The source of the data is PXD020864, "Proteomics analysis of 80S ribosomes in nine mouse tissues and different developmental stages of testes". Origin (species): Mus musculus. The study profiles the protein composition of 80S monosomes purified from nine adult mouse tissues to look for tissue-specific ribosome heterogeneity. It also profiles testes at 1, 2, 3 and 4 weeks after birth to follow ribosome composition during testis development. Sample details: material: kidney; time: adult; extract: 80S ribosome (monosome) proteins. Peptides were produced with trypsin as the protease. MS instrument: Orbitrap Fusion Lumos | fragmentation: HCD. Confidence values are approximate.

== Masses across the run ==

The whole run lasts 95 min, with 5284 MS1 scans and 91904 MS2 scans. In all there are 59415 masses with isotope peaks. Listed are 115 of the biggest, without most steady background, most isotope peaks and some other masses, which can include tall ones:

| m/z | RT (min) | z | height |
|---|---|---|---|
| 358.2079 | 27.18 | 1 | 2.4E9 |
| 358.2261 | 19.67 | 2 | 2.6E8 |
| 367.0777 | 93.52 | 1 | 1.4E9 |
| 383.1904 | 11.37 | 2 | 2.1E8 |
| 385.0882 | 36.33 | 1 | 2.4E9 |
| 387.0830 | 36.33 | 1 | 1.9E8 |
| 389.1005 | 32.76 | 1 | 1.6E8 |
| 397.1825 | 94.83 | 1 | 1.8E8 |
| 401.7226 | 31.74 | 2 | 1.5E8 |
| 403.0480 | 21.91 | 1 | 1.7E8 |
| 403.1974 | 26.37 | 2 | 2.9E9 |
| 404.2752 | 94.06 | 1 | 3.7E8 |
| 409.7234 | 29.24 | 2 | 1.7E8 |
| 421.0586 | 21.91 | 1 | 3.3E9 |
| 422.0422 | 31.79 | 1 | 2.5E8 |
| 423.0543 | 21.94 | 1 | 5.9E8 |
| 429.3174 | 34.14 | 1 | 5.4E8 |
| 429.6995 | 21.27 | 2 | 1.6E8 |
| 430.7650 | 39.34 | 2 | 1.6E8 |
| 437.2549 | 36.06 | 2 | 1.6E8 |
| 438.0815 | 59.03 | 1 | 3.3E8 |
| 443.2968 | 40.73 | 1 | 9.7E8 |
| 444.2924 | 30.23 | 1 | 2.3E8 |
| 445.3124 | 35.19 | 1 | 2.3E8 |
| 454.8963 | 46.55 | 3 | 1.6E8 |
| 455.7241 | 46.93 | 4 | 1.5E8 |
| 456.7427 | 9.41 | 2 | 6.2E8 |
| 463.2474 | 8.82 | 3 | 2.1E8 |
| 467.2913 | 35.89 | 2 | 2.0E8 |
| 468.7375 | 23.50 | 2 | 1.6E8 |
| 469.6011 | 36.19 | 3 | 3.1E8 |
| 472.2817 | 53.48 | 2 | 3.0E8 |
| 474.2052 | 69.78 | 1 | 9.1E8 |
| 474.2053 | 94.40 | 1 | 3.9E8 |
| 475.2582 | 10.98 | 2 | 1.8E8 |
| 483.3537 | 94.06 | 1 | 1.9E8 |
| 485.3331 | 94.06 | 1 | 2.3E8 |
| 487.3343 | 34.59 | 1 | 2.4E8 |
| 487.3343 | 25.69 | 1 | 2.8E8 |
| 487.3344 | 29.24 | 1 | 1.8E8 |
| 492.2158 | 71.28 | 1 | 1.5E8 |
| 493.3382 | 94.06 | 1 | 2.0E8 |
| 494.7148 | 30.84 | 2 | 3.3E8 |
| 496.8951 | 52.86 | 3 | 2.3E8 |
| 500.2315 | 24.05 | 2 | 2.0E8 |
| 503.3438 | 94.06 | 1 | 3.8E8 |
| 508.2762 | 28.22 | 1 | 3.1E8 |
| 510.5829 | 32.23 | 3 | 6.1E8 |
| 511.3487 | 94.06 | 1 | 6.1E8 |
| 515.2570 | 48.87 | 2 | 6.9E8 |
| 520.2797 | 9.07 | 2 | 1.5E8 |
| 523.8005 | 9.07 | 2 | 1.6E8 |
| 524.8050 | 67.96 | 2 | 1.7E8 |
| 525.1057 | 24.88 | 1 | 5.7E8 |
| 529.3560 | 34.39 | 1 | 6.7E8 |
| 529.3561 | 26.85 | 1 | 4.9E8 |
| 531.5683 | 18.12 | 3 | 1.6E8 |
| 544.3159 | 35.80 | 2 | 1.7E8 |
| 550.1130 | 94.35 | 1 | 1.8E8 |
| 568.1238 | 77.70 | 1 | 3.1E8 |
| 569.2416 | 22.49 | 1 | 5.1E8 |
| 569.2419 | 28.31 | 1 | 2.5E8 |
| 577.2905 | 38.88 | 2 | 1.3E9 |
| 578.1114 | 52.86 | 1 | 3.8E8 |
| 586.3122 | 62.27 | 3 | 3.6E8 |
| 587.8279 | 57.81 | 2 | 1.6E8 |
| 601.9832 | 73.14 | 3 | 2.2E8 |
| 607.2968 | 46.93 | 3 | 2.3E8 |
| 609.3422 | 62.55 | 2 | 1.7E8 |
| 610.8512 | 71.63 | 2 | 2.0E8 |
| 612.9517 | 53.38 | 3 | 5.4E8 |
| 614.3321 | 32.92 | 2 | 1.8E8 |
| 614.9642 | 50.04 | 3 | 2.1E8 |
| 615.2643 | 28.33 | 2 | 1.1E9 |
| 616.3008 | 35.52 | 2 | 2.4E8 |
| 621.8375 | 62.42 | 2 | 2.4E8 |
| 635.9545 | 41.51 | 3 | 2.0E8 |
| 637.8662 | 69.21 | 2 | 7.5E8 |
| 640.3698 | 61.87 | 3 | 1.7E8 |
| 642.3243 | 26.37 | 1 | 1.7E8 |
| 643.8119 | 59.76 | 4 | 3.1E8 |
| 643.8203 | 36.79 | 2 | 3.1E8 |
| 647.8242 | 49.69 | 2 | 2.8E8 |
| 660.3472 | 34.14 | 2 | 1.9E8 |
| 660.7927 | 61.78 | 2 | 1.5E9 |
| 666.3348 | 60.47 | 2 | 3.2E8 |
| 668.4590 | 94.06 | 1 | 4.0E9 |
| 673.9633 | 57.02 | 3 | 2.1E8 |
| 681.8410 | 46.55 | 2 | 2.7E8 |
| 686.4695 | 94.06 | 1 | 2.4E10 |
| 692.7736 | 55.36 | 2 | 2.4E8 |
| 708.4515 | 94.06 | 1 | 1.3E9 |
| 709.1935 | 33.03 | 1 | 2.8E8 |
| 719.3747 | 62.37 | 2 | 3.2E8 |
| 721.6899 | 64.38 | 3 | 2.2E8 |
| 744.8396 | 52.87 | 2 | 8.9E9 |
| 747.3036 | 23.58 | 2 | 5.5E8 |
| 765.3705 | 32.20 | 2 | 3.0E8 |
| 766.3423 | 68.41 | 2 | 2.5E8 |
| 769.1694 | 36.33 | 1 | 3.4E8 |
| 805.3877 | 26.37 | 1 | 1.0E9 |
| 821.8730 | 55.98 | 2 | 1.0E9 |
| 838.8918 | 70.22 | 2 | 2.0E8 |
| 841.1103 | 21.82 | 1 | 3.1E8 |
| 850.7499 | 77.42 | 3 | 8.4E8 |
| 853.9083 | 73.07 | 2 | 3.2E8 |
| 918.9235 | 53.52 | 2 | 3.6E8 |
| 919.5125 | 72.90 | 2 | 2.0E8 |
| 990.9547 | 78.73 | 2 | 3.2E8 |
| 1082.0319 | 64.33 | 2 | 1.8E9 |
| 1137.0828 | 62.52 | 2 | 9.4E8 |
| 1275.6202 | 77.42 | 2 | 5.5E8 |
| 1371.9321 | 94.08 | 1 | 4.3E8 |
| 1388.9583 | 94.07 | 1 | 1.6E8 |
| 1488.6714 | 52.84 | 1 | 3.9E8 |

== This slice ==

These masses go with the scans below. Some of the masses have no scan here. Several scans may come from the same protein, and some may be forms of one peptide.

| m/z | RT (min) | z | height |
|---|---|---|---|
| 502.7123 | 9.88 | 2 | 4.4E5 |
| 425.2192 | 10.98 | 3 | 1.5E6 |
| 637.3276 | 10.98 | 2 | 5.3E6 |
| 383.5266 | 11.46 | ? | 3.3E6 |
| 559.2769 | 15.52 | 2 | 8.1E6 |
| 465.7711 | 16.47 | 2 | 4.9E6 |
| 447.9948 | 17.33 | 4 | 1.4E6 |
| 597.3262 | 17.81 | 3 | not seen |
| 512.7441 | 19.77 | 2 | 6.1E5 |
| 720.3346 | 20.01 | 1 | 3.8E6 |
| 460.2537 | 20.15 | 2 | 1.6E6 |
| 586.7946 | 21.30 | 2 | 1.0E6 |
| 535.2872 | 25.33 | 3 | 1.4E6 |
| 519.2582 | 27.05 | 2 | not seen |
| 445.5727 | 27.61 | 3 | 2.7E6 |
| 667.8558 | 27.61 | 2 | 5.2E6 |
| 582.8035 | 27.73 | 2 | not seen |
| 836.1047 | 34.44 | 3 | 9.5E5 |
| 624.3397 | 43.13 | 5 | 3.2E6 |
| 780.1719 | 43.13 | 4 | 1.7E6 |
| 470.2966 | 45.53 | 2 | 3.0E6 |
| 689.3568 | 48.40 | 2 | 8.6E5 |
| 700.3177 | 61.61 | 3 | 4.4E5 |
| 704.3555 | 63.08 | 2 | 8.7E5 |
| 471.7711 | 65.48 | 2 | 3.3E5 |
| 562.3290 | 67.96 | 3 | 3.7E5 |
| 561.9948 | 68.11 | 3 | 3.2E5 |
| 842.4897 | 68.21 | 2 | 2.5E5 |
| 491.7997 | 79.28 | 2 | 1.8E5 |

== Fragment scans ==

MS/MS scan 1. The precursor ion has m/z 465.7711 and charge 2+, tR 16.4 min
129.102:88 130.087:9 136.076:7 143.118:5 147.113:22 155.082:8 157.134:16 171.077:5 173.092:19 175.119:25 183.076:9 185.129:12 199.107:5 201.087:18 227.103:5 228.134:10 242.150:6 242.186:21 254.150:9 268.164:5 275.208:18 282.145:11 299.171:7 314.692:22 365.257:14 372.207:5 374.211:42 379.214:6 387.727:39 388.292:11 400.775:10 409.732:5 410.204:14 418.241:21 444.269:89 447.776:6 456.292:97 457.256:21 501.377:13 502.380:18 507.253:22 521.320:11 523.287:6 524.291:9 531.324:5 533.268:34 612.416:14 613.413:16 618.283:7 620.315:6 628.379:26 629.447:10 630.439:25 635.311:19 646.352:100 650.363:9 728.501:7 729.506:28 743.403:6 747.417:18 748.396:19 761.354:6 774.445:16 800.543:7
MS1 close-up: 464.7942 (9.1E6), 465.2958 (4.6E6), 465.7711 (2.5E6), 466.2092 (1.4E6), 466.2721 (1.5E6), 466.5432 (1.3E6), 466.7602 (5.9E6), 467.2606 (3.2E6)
Call: [+43.0058]-LKLDKDR (confidence 0.85)
Ion assignments: [(129.102, "a1"), (175.119, "y1"), (268.164, "b2-NH3"), (379.214, "y6-NH3++"), (387.727, "y6++"), (418.241, "y3"), (457.256, "precursor-NH3++"), (533.268, "y4"), (646.352, "y5"), (774.445, "y6")]

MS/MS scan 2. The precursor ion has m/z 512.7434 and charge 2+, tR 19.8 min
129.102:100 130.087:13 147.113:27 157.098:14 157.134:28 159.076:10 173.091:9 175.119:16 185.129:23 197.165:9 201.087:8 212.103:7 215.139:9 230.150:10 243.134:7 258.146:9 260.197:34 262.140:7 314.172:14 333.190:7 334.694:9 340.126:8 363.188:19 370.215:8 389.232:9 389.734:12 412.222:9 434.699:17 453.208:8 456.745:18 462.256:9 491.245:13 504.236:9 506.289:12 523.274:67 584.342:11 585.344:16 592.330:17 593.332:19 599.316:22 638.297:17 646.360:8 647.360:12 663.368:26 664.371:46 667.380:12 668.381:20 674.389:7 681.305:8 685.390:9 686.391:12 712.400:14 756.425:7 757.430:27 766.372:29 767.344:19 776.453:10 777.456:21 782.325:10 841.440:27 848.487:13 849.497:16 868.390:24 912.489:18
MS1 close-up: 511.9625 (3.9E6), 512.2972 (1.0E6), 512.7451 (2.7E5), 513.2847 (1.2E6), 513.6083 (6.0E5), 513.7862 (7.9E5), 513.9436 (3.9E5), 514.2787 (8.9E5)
Call: [+43.0058]-LTEDPNHR (confidence 0.85)
Ion assignments: [(129.102, "a1"), (157.098, "b1"), (175.119, "y1"), (230.150, "a2"), (258.146, "b2"), (262.140, "y4++"), (434.699, "y7++"), (504.236, "precursor-NH3++"), (523.274, "y4"), (638.297, "y5"), (767.344, "y6"), (868.390, "y7")]

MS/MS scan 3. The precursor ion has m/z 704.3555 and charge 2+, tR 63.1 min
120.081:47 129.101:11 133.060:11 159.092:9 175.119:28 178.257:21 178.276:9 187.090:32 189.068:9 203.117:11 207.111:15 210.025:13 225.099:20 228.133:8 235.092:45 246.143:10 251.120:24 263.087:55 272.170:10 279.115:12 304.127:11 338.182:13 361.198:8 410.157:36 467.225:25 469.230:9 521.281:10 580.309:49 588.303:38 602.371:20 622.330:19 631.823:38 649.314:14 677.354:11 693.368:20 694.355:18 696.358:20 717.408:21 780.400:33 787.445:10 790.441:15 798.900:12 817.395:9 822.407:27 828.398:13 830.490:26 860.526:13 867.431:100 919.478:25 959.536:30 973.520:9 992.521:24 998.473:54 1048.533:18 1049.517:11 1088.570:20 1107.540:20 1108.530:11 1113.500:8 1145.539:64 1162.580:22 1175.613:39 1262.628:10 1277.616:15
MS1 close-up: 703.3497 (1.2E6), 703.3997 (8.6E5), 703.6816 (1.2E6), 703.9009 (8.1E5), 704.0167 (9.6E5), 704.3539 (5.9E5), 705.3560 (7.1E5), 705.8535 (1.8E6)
Call: SHLELPLEENLN (confidence 0.99)
Ion assignments: [(133.060, "y1"), (225.099, "b2"), (228.133, "y2-H2O"), (246.143, "y2"), (338.182, "b3"), (467.225, "b4"), (469.230, "int(PLEE)"), (580.309, "b5"), (677.354, "b6"), (696.358, "int(PLEENL)"), (790.441, "b7"), (828.398, "y7"), (919.478, "b8"), (1048.533, "b9"), (1145.539, "b10-NH3"), (1162.580, "b10")]

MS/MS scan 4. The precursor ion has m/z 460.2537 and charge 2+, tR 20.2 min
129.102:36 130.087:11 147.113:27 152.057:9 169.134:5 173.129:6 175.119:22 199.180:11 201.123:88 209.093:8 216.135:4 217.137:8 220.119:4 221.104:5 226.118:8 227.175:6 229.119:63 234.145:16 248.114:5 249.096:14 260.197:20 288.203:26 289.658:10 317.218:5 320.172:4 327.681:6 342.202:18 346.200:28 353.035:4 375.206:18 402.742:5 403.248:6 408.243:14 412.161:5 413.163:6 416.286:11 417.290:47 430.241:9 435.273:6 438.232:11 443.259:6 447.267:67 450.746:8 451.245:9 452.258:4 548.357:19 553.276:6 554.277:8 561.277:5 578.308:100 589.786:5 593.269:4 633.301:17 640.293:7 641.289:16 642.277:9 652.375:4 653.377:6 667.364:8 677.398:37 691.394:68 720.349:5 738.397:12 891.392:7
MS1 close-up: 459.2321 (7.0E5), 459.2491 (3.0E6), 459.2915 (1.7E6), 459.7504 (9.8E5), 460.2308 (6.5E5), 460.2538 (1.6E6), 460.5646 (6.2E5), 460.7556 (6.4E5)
Call: DLLMGSKR (confidence 0.98)
Ion assignments: [(175.119, "y1"), (199.180, "int(LL-CO)"), (201.123, "a2"), (216.135, "int(SK)"), (227.175, "int(LL)"), (229.119, "b2"), (289.658, "y5++"), (342.202, "b3"), (346.200, "y6++"), (402.742, "y7++"), (430.241, "y4-NH3"), (447.267, "y4"), (561.277, "y5-NH3"), (578.308, "y5"), (691.394, "y6")]

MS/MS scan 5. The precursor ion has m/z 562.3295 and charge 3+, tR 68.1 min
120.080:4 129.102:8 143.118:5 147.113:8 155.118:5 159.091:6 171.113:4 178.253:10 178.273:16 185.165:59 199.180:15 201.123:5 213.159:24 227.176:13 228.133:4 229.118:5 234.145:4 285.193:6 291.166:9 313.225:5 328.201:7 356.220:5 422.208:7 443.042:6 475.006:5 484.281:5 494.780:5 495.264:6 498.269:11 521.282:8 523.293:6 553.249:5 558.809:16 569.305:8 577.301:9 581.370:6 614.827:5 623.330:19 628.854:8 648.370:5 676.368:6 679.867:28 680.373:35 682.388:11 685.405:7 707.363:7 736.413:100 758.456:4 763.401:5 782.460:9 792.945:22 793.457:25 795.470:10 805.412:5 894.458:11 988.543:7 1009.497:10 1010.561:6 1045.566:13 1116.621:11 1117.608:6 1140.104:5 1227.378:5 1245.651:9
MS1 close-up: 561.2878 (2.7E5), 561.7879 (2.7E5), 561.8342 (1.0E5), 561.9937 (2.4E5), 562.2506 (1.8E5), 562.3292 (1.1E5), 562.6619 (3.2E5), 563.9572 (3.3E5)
Call: VLLLEAGPKDLLMGSK at M+1 (confidence 0.99)
Ion assignments: [(129.102, "y1-H2O"), (147.113, "y1"), (185.165, "a2"), (199.180, "int(LL-CO)"), (201.123, "int(DL-CO)"), (213.159, "b2"), (227.176, "int(LL)"), (229.118, "int(DL)"), (234.145, "y2"), (291.166, "y3"), (356.220, "int(LLE)"), (422.208, "y4"), (494.780, "y9++"), (523.293, "y10++"), (558.809, "y11++"), (614.827, "y12-NH3++"), (623.330, "y12++"), (648.370, "y6"), (679.867, "y13++"), (680.373, "y13++ M+1"), (736.413, "y14++"), (763.401, "y7"), (792.945, "y15++"), (988.543, "y9"), (1045.566, "y10"), (1116.621, "y11"), (1245.651, "y12")]

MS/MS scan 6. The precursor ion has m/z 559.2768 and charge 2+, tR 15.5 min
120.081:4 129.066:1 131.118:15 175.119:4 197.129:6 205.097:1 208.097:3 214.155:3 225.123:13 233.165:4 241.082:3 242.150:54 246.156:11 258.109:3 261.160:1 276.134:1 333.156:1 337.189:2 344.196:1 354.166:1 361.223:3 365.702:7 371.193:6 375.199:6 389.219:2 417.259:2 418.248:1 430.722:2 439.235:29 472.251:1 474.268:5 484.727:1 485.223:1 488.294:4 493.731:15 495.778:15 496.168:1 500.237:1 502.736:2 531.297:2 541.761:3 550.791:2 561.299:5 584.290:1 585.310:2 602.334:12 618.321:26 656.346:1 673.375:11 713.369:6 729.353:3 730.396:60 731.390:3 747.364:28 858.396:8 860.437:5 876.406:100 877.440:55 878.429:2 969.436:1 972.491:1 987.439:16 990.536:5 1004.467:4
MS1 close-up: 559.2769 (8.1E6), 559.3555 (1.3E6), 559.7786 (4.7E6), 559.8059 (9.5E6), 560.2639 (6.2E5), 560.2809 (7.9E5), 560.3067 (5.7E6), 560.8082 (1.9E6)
Call: LQEEGSVEAR (confidence 0.99)
Ion assignments: [(175.119, "y1"), (214.155, "a2"), (225.123, "b2-NH3"), (242.150, "b2"), (246.156, "y2"), (258.109, "int(QE)"), (354.166, "b3-NH3"), (371.193, "b3"), (375.199, "y3"), (474.268, "y4"), (493.731, "y9-H2O++"), (500.237, "b4"), (502.736, "y9++"), (561.299, "y5"), (618.321, "y6"), (729.353, "y7-H2O"), (747.364, "y7"), (858.396, "y8-H2O"), (876.406, "y8"), (987.439, "y9-NH3"), (1004.467, "y9")]
Further peaks fit a co-eluting peptide: GALFGANANRK/2 at m/z 559.81, with b2 129.066, b4 389.219, y3 417.259, y4 488.294, y5 602.334, y6 673.375, y7 730.396

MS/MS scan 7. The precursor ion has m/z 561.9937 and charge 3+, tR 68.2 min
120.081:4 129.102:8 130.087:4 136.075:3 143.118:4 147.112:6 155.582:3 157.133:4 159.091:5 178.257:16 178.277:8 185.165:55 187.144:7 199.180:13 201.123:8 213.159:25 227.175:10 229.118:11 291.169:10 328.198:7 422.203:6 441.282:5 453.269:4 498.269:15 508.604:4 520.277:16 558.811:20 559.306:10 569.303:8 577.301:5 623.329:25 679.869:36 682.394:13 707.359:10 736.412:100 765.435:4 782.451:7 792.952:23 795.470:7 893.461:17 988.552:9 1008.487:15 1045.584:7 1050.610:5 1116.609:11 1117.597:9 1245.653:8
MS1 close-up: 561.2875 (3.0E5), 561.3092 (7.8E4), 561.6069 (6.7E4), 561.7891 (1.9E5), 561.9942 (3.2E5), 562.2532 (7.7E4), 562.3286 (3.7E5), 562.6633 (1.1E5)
Call: VLLLEAGPKDLLMGSK (confidence 0.99)
Ion assignments: [(129.102, "y1-H2O"), (130.087, "y1-NH3"), (147.112, "y1"), (185.165, "a2"), (199.180, "int(LL-CO)"), (201.123, "int(DL-CO)"), (213.159, "b2"), (227.175, "int(LL)"), (229.118, "int(DL)"), (291.169, "y3"), (422.203, "y4"), (558.811, "y11++"), (623.329, "y12++"), (679.869, "y13++"), (736.412, "y14++"), (792.952, "y15++"), (988.552, "y9"), (1045.584, "y10"), (1116.609, "y11"), (1245.653, "y12")]

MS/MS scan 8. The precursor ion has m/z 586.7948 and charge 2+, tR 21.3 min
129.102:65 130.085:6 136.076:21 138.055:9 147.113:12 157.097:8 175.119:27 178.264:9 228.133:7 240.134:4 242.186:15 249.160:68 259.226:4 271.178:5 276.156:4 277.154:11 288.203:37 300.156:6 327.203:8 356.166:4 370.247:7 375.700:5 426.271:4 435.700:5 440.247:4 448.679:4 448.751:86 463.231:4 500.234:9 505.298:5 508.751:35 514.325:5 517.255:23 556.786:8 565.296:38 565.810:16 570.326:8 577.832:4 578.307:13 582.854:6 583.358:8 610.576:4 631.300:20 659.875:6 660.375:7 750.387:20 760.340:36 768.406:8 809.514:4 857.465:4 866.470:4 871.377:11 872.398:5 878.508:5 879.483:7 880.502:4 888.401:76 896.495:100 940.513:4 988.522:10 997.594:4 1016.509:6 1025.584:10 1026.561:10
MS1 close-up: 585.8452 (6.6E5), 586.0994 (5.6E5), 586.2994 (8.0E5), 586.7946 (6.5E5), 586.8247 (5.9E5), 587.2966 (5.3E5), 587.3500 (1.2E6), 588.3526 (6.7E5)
Call: [+43.0058]-LKQENPNMR (confidence 0.85)
Ion assignments: [(129.102, "a1"), (157.097, "b1"), (175.119, "y1"), (435.700, "y7-H2O++"), (508.751, "y8++"), (517.255, "y4"), (631.300, "y5"), (760.340, "y6"), (871.377, "y7-NH3"), (888.401, "y7")]

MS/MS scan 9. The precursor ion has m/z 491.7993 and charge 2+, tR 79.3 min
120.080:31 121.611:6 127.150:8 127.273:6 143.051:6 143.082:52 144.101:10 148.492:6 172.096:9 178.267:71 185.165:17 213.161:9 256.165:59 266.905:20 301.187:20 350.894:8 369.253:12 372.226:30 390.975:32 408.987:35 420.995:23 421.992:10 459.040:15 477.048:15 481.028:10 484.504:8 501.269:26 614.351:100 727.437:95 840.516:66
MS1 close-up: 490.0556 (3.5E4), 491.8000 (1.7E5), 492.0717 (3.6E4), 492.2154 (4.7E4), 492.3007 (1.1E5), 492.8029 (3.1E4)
Call: [+43.0058]-VLLLEAGPK (confidence 0.85)
Ion assignments: [(143.082, "b1"), (256.165, "b2"), (301.187, "y3"), (369.253, "b3"), (372.226, "y4"), (501.269, "y5"), (614.351, "y6"), (727.437, "y7"), (840.516, "y8")]

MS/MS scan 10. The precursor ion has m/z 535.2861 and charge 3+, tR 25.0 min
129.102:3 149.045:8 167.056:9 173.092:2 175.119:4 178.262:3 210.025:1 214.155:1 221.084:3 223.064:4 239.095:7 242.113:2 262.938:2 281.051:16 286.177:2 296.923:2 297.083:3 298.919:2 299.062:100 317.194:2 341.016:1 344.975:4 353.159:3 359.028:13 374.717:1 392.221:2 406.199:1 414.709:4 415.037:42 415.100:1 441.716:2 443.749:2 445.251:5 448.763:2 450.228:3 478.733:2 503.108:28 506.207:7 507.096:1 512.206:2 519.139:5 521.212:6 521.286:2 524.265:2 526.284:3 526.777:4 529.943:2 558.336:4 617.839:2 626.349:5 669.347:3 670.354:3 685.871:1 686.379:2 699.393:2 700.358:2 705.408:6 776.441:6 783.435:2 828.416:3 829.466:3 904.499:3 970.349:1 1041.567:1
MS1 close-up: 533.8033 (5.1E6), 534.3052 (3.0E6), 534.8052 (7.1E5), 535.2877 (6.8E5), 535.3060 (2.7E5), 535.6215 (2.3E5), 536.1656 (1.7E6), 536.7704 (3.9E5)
Call: TNHPLHQAFLQAAR (confidence 0.99)
Ion assignments: [(175.119, "y1"), (317.194, "y3"), (353.159, "b3"), (406.199, "b7-NH3++"), (414.709, "b7++"), (441.716, "b8-NH3++"), (445.251, "y4"), (450.228, "b8++"), (521.286, "y9++"), (558.336, "y5"), (617.839, "y11-NH3++"), (626.349, "y11++"), (686.379, "y12-NH3++"), (700.358, "b6"), (705.408, "y6"), (776.441, "y7"), (828.416, "b7"), (904.499, "y8"), (1041.567, "y9")]

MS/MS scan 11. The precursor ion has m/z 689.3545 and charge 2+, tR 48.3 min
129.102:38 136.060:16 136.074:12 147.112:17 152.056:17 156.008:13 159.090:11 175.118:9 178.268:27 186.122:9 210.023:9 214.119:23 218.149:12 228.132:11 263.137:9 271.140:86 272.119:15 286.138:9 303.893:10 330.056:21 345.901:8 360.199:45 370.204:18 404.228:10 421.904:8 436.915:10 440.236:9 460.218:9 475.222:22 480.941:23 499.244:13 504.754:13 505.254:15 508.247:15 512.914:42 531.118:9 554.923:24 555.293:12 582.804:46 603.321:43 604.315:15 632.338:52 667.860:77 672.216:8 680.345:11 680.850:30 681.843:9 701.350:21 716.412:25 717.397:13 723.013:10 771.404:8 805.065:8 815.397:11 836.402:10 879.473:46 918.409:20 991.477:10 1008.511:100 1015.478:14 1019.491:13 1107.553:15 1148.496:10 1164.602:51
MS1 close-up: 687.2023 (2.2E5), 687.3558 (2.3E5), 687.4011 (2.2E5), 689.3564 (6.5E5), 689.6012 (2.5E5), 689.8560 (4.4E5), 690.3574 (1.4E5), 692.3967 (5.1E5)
Call: [+43.0058]-AVGVEYIKDGQR (confidence 0.85)
Ion assignments: [(136.074, "Y immonium"), (175.118, "y1"), (186.122, "a2"), (214.119, "b2"), (271.140, "b3"), (286.138, "int(GVE)"), (360.199, "y3"), (370.204, "b4"), (440.236, "y7++"), (475.222, "y4"), (499.244, "b5"), (504.754, "y8++"), (505.254, "y8++ M+1"), (582.804, "y10++"), (603.321, "y5"), (632.338, "y11++"), (680.345, "precursor-H2O++"), (680.850, "precursor-NH3++"), (716.412, "y6"), (879.473, "y7"), (991.477, "y8-NH3"), (1008.511, "y8"), (1164.602, "y10")]

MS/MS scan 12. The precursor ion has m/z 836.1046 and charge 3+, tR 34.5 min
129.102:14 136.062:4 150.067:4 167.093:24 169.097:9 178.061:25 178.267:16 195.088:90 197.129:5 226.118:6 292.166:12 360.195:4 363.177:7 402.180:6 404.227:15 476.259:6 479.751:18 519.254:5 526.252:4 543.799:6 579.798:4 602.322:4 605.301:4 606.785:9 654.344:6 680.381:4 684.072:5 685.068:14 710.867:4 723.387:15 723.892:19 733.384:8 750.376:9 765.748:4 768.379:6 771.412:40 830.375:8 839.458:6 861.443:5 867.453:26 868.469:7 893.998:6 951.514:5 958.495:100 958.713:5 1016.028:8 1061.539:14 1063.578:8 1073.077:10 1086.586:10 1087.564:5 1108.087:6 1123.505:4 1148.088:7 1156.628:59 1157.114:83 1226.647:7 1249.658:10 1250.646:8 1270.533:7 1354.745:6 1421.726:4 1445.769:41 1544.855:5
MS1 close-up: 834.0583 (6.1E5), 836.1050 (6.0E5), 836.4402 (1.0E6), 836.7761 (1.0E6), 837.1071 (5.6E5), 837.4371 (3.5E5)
Call: GHPALEDKNVPVYKPQTLDTQR (confidence 0.99)
Ion assignments: [(167.093, "a2"), (169.097, "int(PA)"), (195.088, "b2"), (197.129, "int(VP)"), (226.118, "int(PQ)"), (292.166, "int(YK)"), (363.177, "b4"), (404.227, "y3"), (476.259, "b5"), (479.751, "y8++"), (519.254, "y4"), (526.252, "int(PALED)"), (543.799, "y9++"), (579.798, "b11++"), (605.301, "b6"), (654.344, "int(PALEDK)"), (710.867, "b13++"), (723.387, "y12++"), (723.892, "y12++ M+1"), (733.384, "y6"), (771.412, "y20+++"), (861.443, "y7"), (893.998, "y15++"), (951.514, "y16++"), (958.495, "y8"), (1016.028, "y17++"), (1061.539, "b10"), (1063.578, "y18-H2O++"), (1086.586, "y9"), (1108.087, "y19++"), (1148.088, "y20-NH3++"), (1156.628, "y20++"), (1249.658, "y10"), (1445.769, "y12"), (1544.855, "y13")]

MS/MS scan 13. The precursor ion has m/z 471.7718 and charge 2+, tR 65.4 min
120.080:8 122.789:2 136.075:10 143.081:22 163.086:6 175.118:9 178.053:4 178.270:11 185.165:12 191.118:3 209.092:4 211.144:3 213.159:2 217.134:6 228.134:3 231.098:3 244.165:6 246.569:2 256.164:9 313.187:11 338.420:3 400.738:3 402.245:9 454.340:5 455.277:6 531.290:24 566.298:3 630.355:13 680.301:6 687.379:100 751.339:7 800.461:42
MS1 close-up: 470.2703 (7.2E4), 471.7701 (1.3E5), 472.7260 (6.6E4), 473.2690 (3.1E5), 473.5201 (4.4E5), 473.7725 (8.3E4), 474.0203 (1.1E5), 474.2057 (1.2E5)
Call: [+43.0058]-VIGVENLR (confidence 0.85)
Ion assignments: [(143.081, "b1"), (175.118, "y1"), (228.134, "int(NL)"), (256.164, "b2"), (313.187, "b3"), (400.738, "y7++"), (402.245, "y3"), (531.290, "y4"), (630.355, "y5"), (687.379, "y6"), (800.461, "y7")]

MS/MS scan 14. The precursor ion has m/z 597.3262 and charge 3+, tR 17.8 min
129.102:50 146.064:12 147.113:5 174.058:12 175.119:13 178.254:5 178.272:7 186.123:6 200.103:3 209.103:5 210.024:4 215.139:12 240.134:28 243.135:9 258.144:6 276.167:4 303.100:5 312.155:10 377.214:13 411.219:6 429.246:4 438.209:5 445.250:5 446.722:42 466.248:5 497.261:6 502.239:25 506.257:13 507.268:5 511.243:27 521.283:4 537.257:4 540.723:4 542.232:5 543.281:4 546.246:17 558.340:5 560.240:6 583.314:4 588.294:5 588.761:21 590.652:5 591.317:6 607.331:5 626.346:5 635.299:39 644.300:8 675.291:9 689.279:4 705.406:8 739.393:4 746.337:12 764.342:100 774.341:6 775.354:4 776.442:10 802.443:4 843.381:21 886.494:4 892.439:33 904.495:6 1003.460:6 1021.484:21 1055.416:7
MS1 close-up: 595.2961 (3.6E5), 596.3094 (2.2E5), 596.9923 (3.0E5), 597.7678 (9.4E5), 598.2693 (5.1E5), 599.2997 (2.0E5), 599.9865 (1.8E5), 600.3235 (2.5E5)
Call: GKTNHPLHQAFLQAAR at M+1 (confidence 0.90)
Ion assignments: [(175.119, "y1"), (186.123, "b2"), (445.250, "y4"), (507.268, "b9++"), (521.283, "y9++"), (558.340, "y5"), (591.317, "precursor-NH3+++"), (626.346, "y11++"), (705.406, "y6"), (776.442, "y7"), (904.495, "y8")]

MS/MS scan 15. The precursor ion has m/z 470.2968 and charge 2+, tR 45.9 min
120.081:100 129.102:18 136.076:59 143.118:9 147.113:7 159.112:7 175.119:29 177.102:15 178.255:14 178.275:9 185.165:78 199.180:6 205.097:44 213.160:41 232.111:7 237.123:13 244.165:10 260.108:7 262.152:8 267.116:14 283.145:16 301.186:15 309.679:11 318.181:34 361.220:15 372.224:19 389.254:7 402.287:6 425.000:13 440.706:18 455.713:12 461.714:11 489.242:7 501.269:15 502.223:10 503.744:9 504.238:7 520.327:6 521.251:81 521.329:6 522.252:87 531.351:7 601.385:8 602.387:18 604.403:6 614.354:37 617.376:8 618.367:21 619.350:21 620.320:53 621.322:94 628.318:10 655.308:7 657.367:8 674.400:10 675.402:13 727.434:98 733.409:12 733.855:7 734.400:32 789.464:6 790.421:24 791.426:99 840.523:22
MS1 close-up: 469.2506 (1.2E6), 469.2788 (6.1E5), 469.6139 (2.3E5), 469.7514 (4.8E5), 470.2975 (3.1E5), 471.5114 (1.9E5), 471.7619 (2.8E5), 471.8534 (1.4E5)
Relative to scan 9, this peptide measures about 43.00 Da lighter. The peaks in common include scan 9's y3, y4, y5, y6, y7 and y8. Shifted by that mass: scan 9's b2 to 213.160.
Call: VLLLEAGPK (confidence 0.99)
Ion assignments: [(129.102, "y1-H2O"), (147.113, "y1"), (185.165, "a2"), (213.160, "b2"), (244.165, "y2"), (301.186, "y3"), (372.224, "y4"), (501.269, "y5"), (614.354, "y6"), (727.434, "y7"), (840.523, "y8")]
Further peaks fit a co-eluting peptide: FGLVC[+57.0215]VSR/2 at m/z 469.25, with y1 175.119, b2 205.097, y2 262.152, b3 318.181, y3 361.220, y4 521.251, y5 620.320, y7 790.421

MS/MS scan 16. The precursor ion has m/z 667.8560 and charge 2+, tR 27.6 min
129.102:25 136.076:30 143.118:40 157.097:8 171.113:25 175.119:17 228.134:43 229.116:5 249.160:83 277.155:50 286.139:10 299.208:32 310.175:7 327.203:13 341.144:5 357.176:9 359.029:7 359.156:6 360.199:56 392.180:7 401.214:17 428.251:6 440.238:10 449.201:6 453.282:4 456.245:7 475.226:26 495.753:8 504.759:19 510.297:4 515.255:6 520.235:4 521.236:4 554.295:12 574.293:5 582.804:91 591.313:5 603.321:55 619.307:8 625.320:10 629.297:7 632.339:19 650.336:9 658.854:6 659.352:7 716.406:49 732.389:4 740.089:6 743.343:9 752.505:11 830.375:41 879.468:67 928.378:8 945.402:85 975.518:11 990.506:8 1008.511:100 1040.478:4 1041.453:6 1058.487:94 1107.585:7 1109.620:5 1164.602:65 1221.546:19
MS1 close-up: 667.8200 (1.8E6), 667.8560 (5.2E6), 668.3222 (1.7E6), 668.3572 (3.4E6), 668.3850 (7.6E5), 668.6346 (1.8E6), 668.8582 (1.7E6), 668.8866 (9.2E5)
Relative to scan 11, this peptide measures about 43.00 Da lighter. The peaks in common include scan 11's y6, y7, y7++, y8, y8++, y10, y10++ and y11++. Moved by the same mass: scan 11's b4 to 327.203, b5 to 456.245.
Call: AVGVEYIKDGQR (confidence 0.99)
Ion assignments: [(129.102, "int(VG-CO)"), (136.076, "Y immonium"), (143.118, "a2"), (157.097, "int(VG)"), (171.113, "b2"), (175.119, "y1"), (228.134, "b3"), (249.160, "int(YI-CO)"), (277.155, "int(YI)"), (286.139, "int(GVE)"), (299.208, "a4"), (327.203, "b4"), (360.199, "y3"), (392.180, "int(VEY)"), (428.251, "a5"), (440.238, "y7++"), (449.201, "int(GVEY)"), (456.245, "b5"), (475.226, "y4"), (495.753, "y8-H2O++"), (504.759, "y8++"), (554.295, "y9++"), (574.293, "y10-NH3++"), (582.804, "y10++"), (591.313, "a6"), (603.321, "y5"), (619.307, "b6"), (632.339, "y11++"), (658.854, "precursor-H2O++"), (659.352, "precursor-H2O++ M+1"), (716.406, "y6"), (732.389, "b7"), (879.468, "y7"), (975.518, "b9"), (990.506, "y8-H2O"), (1008.511, "y8"), (1107.585, "y9"), (1164.602, "y10")]

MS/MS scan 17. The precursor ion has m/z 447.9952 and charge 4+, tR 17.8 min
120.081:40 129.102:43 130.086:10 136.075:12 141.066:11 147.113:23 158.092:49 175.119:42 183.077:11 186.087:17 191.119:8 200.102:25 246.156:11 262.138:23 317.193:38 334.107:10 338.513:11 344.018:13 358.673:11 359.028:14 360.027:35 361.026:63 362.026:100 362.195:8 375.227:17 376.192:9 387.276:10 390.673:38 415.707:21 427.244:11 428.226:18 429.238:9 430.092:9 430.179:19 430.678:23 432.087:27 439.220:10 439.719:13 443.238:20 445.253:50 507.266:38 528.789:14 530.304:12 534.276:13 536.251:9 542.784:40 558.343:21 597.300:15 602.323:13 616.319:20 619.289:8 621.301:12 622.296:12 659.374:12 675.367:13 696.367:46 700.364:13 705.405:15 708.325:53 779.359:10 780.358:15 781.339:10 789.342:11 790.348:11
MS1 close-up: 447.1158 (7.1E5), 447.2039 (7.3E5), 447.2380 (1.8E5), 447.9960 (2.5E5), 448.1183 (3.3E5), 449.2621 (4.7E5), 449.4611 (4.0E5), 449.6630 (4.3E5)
Compared with scan 10, the neutral mass is about 185.12 Da heavier. The peaks in common include that scan's y1, y3, y4, y5 and y6. Moved by the same mass, divided by the ion's charge: scan 10's b7++ to 507.266 (b9++ here), b8++ to 542.784 (b10++ here).
Call: GKTNHPLHQAFLQAAR (confidence 0.99)
Ion assignments: [(120.081, "F immonium"), (158.092, "y1-NH3"), (175.119, "y1"), (246.156, "y2"), (317.193, "y3"), (338.513, "b9+++"), (362.195, "b10+++"), (427.244, "y4-H2O"), (428.226, "y4-NH3"), (443.238, "b8++"), (445.253, "y4"), (507.266, "b9++"), (534.276, "b10-NH3++"), (542.784, "b10++"), (558.343, "y5"), (616.319, "b11++"), (705.405, "y6")]

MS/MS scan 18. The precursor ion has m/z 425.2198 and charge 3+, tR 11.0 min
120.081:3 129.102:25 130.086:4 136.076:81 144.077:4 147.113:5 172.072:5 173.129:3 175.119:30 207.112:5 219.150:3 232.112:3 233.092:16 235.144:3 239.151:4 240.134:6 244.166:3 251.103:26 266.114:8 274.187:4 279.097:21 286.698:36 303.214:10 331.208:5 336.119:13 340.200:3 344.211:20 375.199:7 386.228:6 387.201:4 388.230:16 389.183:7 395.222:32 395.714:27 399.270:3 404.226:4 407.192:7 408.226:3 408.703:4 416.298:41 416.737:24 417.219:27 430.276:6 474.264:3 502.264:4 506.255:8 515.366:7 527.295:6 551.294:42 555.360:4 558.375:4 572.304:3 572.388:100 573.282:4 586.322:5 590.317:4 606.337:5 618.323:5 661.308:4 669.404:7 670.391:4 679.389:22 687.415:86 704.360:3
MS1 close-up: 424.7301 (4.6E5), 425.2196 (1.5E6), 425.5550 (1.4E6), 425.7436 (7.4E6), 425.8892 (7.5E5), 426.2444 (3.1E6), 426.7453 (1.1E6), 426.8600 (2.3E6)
Against scan 6, the neutral mass is about 156.10 Da heavier. The peaks in common include that scan's y1, y3, y4 and y6. Shifted by that mass: that scan's b3 to 527.295 (b4 here).
Call: RLQEEGSVEAR (confidence 0.90)
Ion assignments: [(175.119, "y1"), (375.199, "y3"), (474.264, "y4"), (527.295, "b4"), (618.323, "y6")]
Further peaks fit a co-eluting peptide: YDGVIKR/2 at m/z 425.74, with b2 279.097, y2 303.214, b3 336.119, y3 416.298, y4 515.366, y5 572.388, y6 687.415

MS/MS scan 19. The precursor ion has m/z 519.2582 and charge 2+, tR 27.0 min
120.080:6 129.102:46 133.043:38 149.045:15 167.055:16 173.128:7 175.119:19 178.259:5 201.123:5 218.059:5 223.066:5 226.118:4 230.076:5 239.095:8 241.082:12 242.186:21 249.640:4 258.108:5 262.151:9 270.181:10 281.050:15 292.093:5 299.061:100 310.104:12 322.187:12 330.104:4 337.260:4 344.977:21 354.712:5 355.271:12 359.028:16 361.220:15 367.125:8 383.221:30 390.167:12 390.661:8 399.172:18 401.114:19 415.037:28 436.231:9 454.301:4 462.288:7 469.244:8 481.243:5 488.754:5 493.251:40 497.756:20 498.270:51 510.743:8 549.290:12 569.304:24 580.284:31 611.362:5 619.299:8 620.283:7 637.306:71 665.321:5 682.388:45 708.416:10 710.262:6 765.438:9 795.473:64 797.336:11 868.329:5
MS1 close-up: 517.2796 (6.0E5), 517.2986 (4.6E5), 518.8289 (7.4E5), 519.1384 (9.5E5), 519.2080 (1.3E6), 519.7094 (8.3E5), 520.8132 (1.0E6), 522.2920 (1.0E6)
Call: [+43.0058]-GGDGPLHVSR (confidence 0.70)
Ion assignments: [(175.119, "y1"), (262.151, "y2"), (330.104, "b4"), (354.712, "y6++"), (361.220, "y3"), (383.221, "y7++"), (469.244, "y9++"), (510.743, "precursor-NH3++"), (611.362, "y5"), (708.416, "y6"), (765.438, "y7")]

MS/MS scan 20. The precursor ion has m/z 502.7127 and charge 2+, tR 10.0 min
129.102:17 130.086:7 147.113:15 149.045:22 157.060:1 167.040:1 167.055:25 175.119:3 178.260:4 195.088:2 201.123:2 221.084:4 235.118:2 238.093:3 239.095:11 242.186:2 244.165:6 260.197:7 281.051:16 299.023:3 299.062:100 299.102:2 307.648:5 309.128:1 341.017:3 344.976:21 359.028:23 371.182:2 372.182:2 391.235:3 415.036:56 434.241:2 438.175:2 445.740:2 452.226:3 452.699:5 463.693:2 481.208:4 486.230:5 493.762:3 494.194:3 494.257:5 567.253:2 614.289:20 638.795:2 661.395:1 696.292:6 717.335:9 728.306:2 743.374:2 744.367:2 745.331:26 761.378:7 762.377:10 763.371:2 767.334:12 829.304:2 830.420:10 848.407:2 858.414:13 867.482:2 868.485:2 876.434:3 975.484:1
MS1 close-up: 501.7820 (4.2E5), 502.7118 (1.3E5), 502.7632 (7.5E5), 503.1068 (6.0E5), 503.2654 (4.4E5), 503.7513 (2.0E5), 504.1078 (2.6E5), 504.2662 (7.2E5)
Call: [+43.0058]-GHAEDYNR (confidence 0.40)
Ion assignments: [(175.119, "y1"), (238.093, "b2"), (309.128, "b3"), (438.175, "b4"), (452.226, "y3"), (452.699, "y7++"), (494.194, "precursor-NH3++"), (567.253, "y4"), (696.292, "y5"), (767.334, "y6")]

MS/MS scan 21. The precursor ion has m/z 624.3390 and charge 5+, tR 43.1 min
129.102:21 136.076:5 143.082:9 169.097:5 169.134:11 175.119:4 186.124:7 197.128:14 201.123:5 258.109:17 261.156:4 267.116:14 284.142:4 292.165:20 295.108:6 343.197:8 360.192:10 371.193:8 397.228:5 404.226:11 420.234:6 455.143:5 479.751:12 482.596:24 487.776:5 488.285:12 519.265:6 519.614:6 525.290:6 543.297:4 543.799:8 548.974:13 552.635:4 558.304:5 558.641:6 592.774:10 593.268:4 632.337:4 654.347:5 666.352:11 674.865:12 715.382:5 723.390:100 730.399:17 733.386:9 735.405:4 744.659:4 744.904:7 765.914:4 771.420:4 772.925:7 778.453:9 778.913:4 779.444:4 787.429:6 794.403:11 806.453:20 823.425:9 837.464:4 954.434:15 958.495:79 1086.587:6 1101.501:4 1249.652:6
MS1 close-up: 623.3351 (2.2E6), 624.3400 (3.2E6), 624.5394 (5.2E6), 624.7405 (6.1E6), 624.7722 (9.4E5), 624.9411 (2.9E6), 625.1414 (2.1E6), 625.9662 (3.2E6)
Compared with scan 12, this peptide measures about 611.37 Da heavier. The peaks in common include scan 12's y6, y8, y8++, y9, y9++, y10, y12++ and y20+++. Shifted by that mass: that scan's b2 to 806.453 (b8 here).
Call: AADIIKGHPALEDKNVPVYKPQTLDTQR (confidence 0.99)
Ion assignments: [(136.076, "Y immonium"), (143.082, "b2"), (169.097, "int(PA)"), (169.134, "int(VP-CO)"), (175.119, "y1"), (186.124, "int(KG)"), (197.128, "int(VP)"), (258.109, "b3"), (292.165, "int(YK)"), (343.197, "a4"), (360.192, "int(PVY)"), (371.193, "b4"), (404.226, "y3"), (420.234, "int(KGHP)"), (479.751, "y8++"), (482.596, "y12+++"), (487.776, "b10++"), (488.285, "int(PVYK)"), (543.799, "y9++"), (558.304, "b16+++"), (558.641, "b16+++ M+1"), (632.337, "y5"), (654.347, "int(PALEDK)"), (666.352, "b13++"), (674.865, "y11++"), (715.382, "y18+++"), (723.390, "y12++"), (730.399, "b14++"), (733.386, "y6"), (771.420, "y20+++"), (772.925, "y13++"), (778.453, "a8"), (778.913, "b15-NH3++"), (806.453, "b8"), (958.495, "y8"), (1086.587, "y9"), (1249.652, "y10")]

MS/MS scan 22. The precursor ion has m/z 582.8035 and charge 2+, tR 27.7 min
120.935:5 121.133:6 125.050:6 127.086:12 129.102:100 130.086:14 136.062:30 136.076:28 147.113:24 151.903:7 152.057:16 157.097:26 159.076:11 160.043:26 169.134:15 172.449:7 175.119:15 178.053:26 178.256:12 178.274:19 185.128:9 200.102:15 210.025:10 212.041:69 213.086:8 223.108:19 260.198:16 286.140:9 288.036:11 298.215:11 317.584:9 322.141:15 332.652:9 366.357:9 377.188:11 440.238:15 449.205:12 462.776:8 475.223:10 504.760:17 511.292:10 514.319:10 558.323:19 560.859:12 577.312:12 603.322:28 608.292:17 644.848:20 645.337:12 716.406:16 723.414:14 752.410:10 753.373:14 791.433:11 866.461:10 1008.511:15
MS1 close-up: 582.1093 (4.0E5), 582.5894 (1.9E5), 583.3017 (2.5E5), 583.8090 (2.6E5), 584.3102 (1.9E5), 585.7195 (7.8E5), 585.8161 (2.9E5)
Compared with scan 16, the neutral mass is about 170.11 Da lighter. Shared peaks include that scan's y1, y4, y5, y6, y7++, y8 and y8++. Shifted by that mass: scan 16's b4 to 157.097 (b2 here), b5 to 286.140 (b3 here), b6 to 449.205 (b4 here).
Call: GVEYIKDGQR (confidence 0.99)
Ion assignments: [(129.102, "a2"), (136.076, "Y immonium"), (157.097, "b2"), (175.119, "y1"), (286.140, "b3"), (440.238, "y7++"), (449.205, "b4"), (475.223, "y4"), (504.760, "y8++"), (603.322, "y5"), (716.406, "y6"), (1008.511, "y8")]

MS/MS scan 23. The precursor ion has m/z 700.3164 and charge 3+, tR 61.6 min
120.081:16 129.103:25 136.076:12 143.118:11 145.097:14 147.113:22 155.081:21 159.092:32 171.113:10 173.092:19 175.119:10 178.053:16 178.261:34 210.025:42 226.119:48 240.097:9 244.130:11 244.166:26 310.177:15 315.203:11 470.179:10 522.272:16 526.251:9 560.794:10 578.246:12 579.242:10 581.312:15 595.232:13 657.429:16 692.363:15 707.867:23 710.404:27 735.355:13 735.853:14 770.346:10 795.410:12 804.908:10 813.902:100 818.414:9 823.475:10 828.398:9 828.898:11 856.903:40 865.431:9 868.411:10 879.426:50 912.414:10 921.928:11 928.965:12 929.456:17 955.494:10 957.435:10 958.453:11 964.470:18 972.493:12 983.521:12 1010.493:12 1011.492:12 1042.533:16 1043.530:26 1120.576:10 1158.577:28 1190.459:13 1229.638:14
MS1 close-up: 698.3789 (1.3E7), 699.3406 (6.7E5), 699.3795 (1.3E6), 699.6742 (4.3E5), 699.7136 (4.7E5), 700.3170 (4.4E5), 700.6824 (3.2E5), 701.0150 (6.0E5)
Call: EGAEGWDYAHC[+57.0215]LPYFRK (confidence 0.99)
Ion assignments: [(120.081, "F immonium"), (129.103, "y1-H2O"), (136.076, "Y immonium"), (147.113, "y1"), (159.092, "W immonium"), (240.097, "b3-H2O"), (560.794, "y8++"), (710.404, "y5"), (735.355, "y11++"), (735.853, "y11++ M+1"), (823.475, "y6"), (828.398, "y12++"), (828.898, "y12++ M+1"), (856.903, "y13++"), (912.414, "y14-H2O++"), (983.521, "y7"), (1120.576, "y8")]

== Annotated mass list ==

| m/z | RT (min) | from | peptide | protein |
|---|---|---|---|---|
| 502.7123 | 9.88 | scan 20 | [+43.0058]-GHAEDYNR (only a guess) | Chdh, if the peptide is right |
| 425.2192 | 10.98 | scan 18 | RLQEEGSVEAR | Ccdc124 |
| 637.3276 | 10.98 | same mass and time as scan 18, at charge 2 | RLQEEGSVEAR | Ccdc124 |
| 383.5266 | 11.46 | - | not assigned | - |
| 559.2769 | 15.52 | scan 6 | LQEEGSVEAR | Ccdc124 |
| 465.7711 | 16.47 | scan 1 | [+43.0058]-LKLDKDR | Rpl26 |
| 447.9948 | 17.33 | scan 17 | GKTNHPLHQAFLQAAR | Chdh |
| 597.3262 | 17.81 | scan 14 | GKTNHPLHQAFLQAAR at M+1 | Chdh |
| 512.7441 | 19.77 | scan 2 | [+43.0058]-LTEDPNHR | Chdh |
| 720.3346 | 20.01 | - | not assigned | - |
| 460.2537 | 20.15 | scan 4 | DLLMGSKR | Chdh |
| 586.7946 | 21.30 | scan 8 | [+43.0058]-LKQENPNMR | Ccdc124 |
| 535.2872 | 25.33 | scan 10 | TNHPLHQAFLQAAR | Chdh |
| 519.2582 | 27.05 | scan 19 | [+43.0058]-GGDGPLHVSR (uncertain) | Chdh, if the peptide is right |
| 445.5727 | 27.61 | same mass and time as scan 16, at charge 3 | AVGVEYIKDGQR | Chdh |
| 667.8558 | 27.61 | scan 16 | AVGVEYIKDGQR | Chdh |
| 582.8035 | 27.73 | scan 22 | GVEYIKDGQR | Chdh |
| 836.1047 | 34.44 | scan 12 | GHPALEDKNVPVYKPQTLDTQR | Chdh |
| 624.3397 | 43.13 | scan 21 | AADIIKGHPALEDKNVPVYKPQTLDTQR | Chdh |
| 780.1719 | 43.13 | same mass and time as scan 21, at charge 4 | AADIIKGHPALEDKNVPVYKPQTLDTQR | Chdh |
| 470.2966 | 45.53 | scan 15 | VLLLEAGPK | Chdh |
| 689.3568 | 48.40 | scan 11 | [+43.0058]-AVGVEYIKDGQR | Chdh |
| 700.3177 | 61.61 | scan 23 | EGAEGWDYAHC[+57.0215]LPYFRK | Chdh |
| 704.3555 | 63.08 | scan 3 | SHLELPLEENLN | Ccdc124 |
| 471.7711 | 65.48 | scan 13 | [+43.0058]-VIGVENLR | Chdh |
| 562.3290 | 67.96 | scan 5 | VLLLEAGPKDLLMGSK at M+1 | Chdh |
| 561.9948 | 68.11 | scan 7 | VLLLEAGPKDLLMGSK | Chdh |
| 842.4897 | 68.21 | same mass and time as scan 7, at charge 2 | VLLLEAGPKDLLMGSK | Chdh |
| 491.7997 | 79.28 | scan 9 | [+43.0058]-VLLLEAGPK | Chdh |

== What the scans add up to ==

- Scans 2, 4, 5, 7, 9, 10, 11, 12, 13, 14, 15, 16, 17, 21, 22 and 23: 12 peptides of Choline dehydrogenase, mitochondrial (Chdh, Q8BJ64). These scans cover residues 61-85, 155-171, 194-209, 274-285, 536-543 and 569-596 of its 596 residues. Scans 19 and 20 may belong here too.
- Scans 3, 6, 8 and 18: 4 peptides of Coiled-coil domain-containing protein 124 (Ccdc124, Q9D8X2). These scans cover residues 117-128, 130-140 and 178-186 of its 217 residues.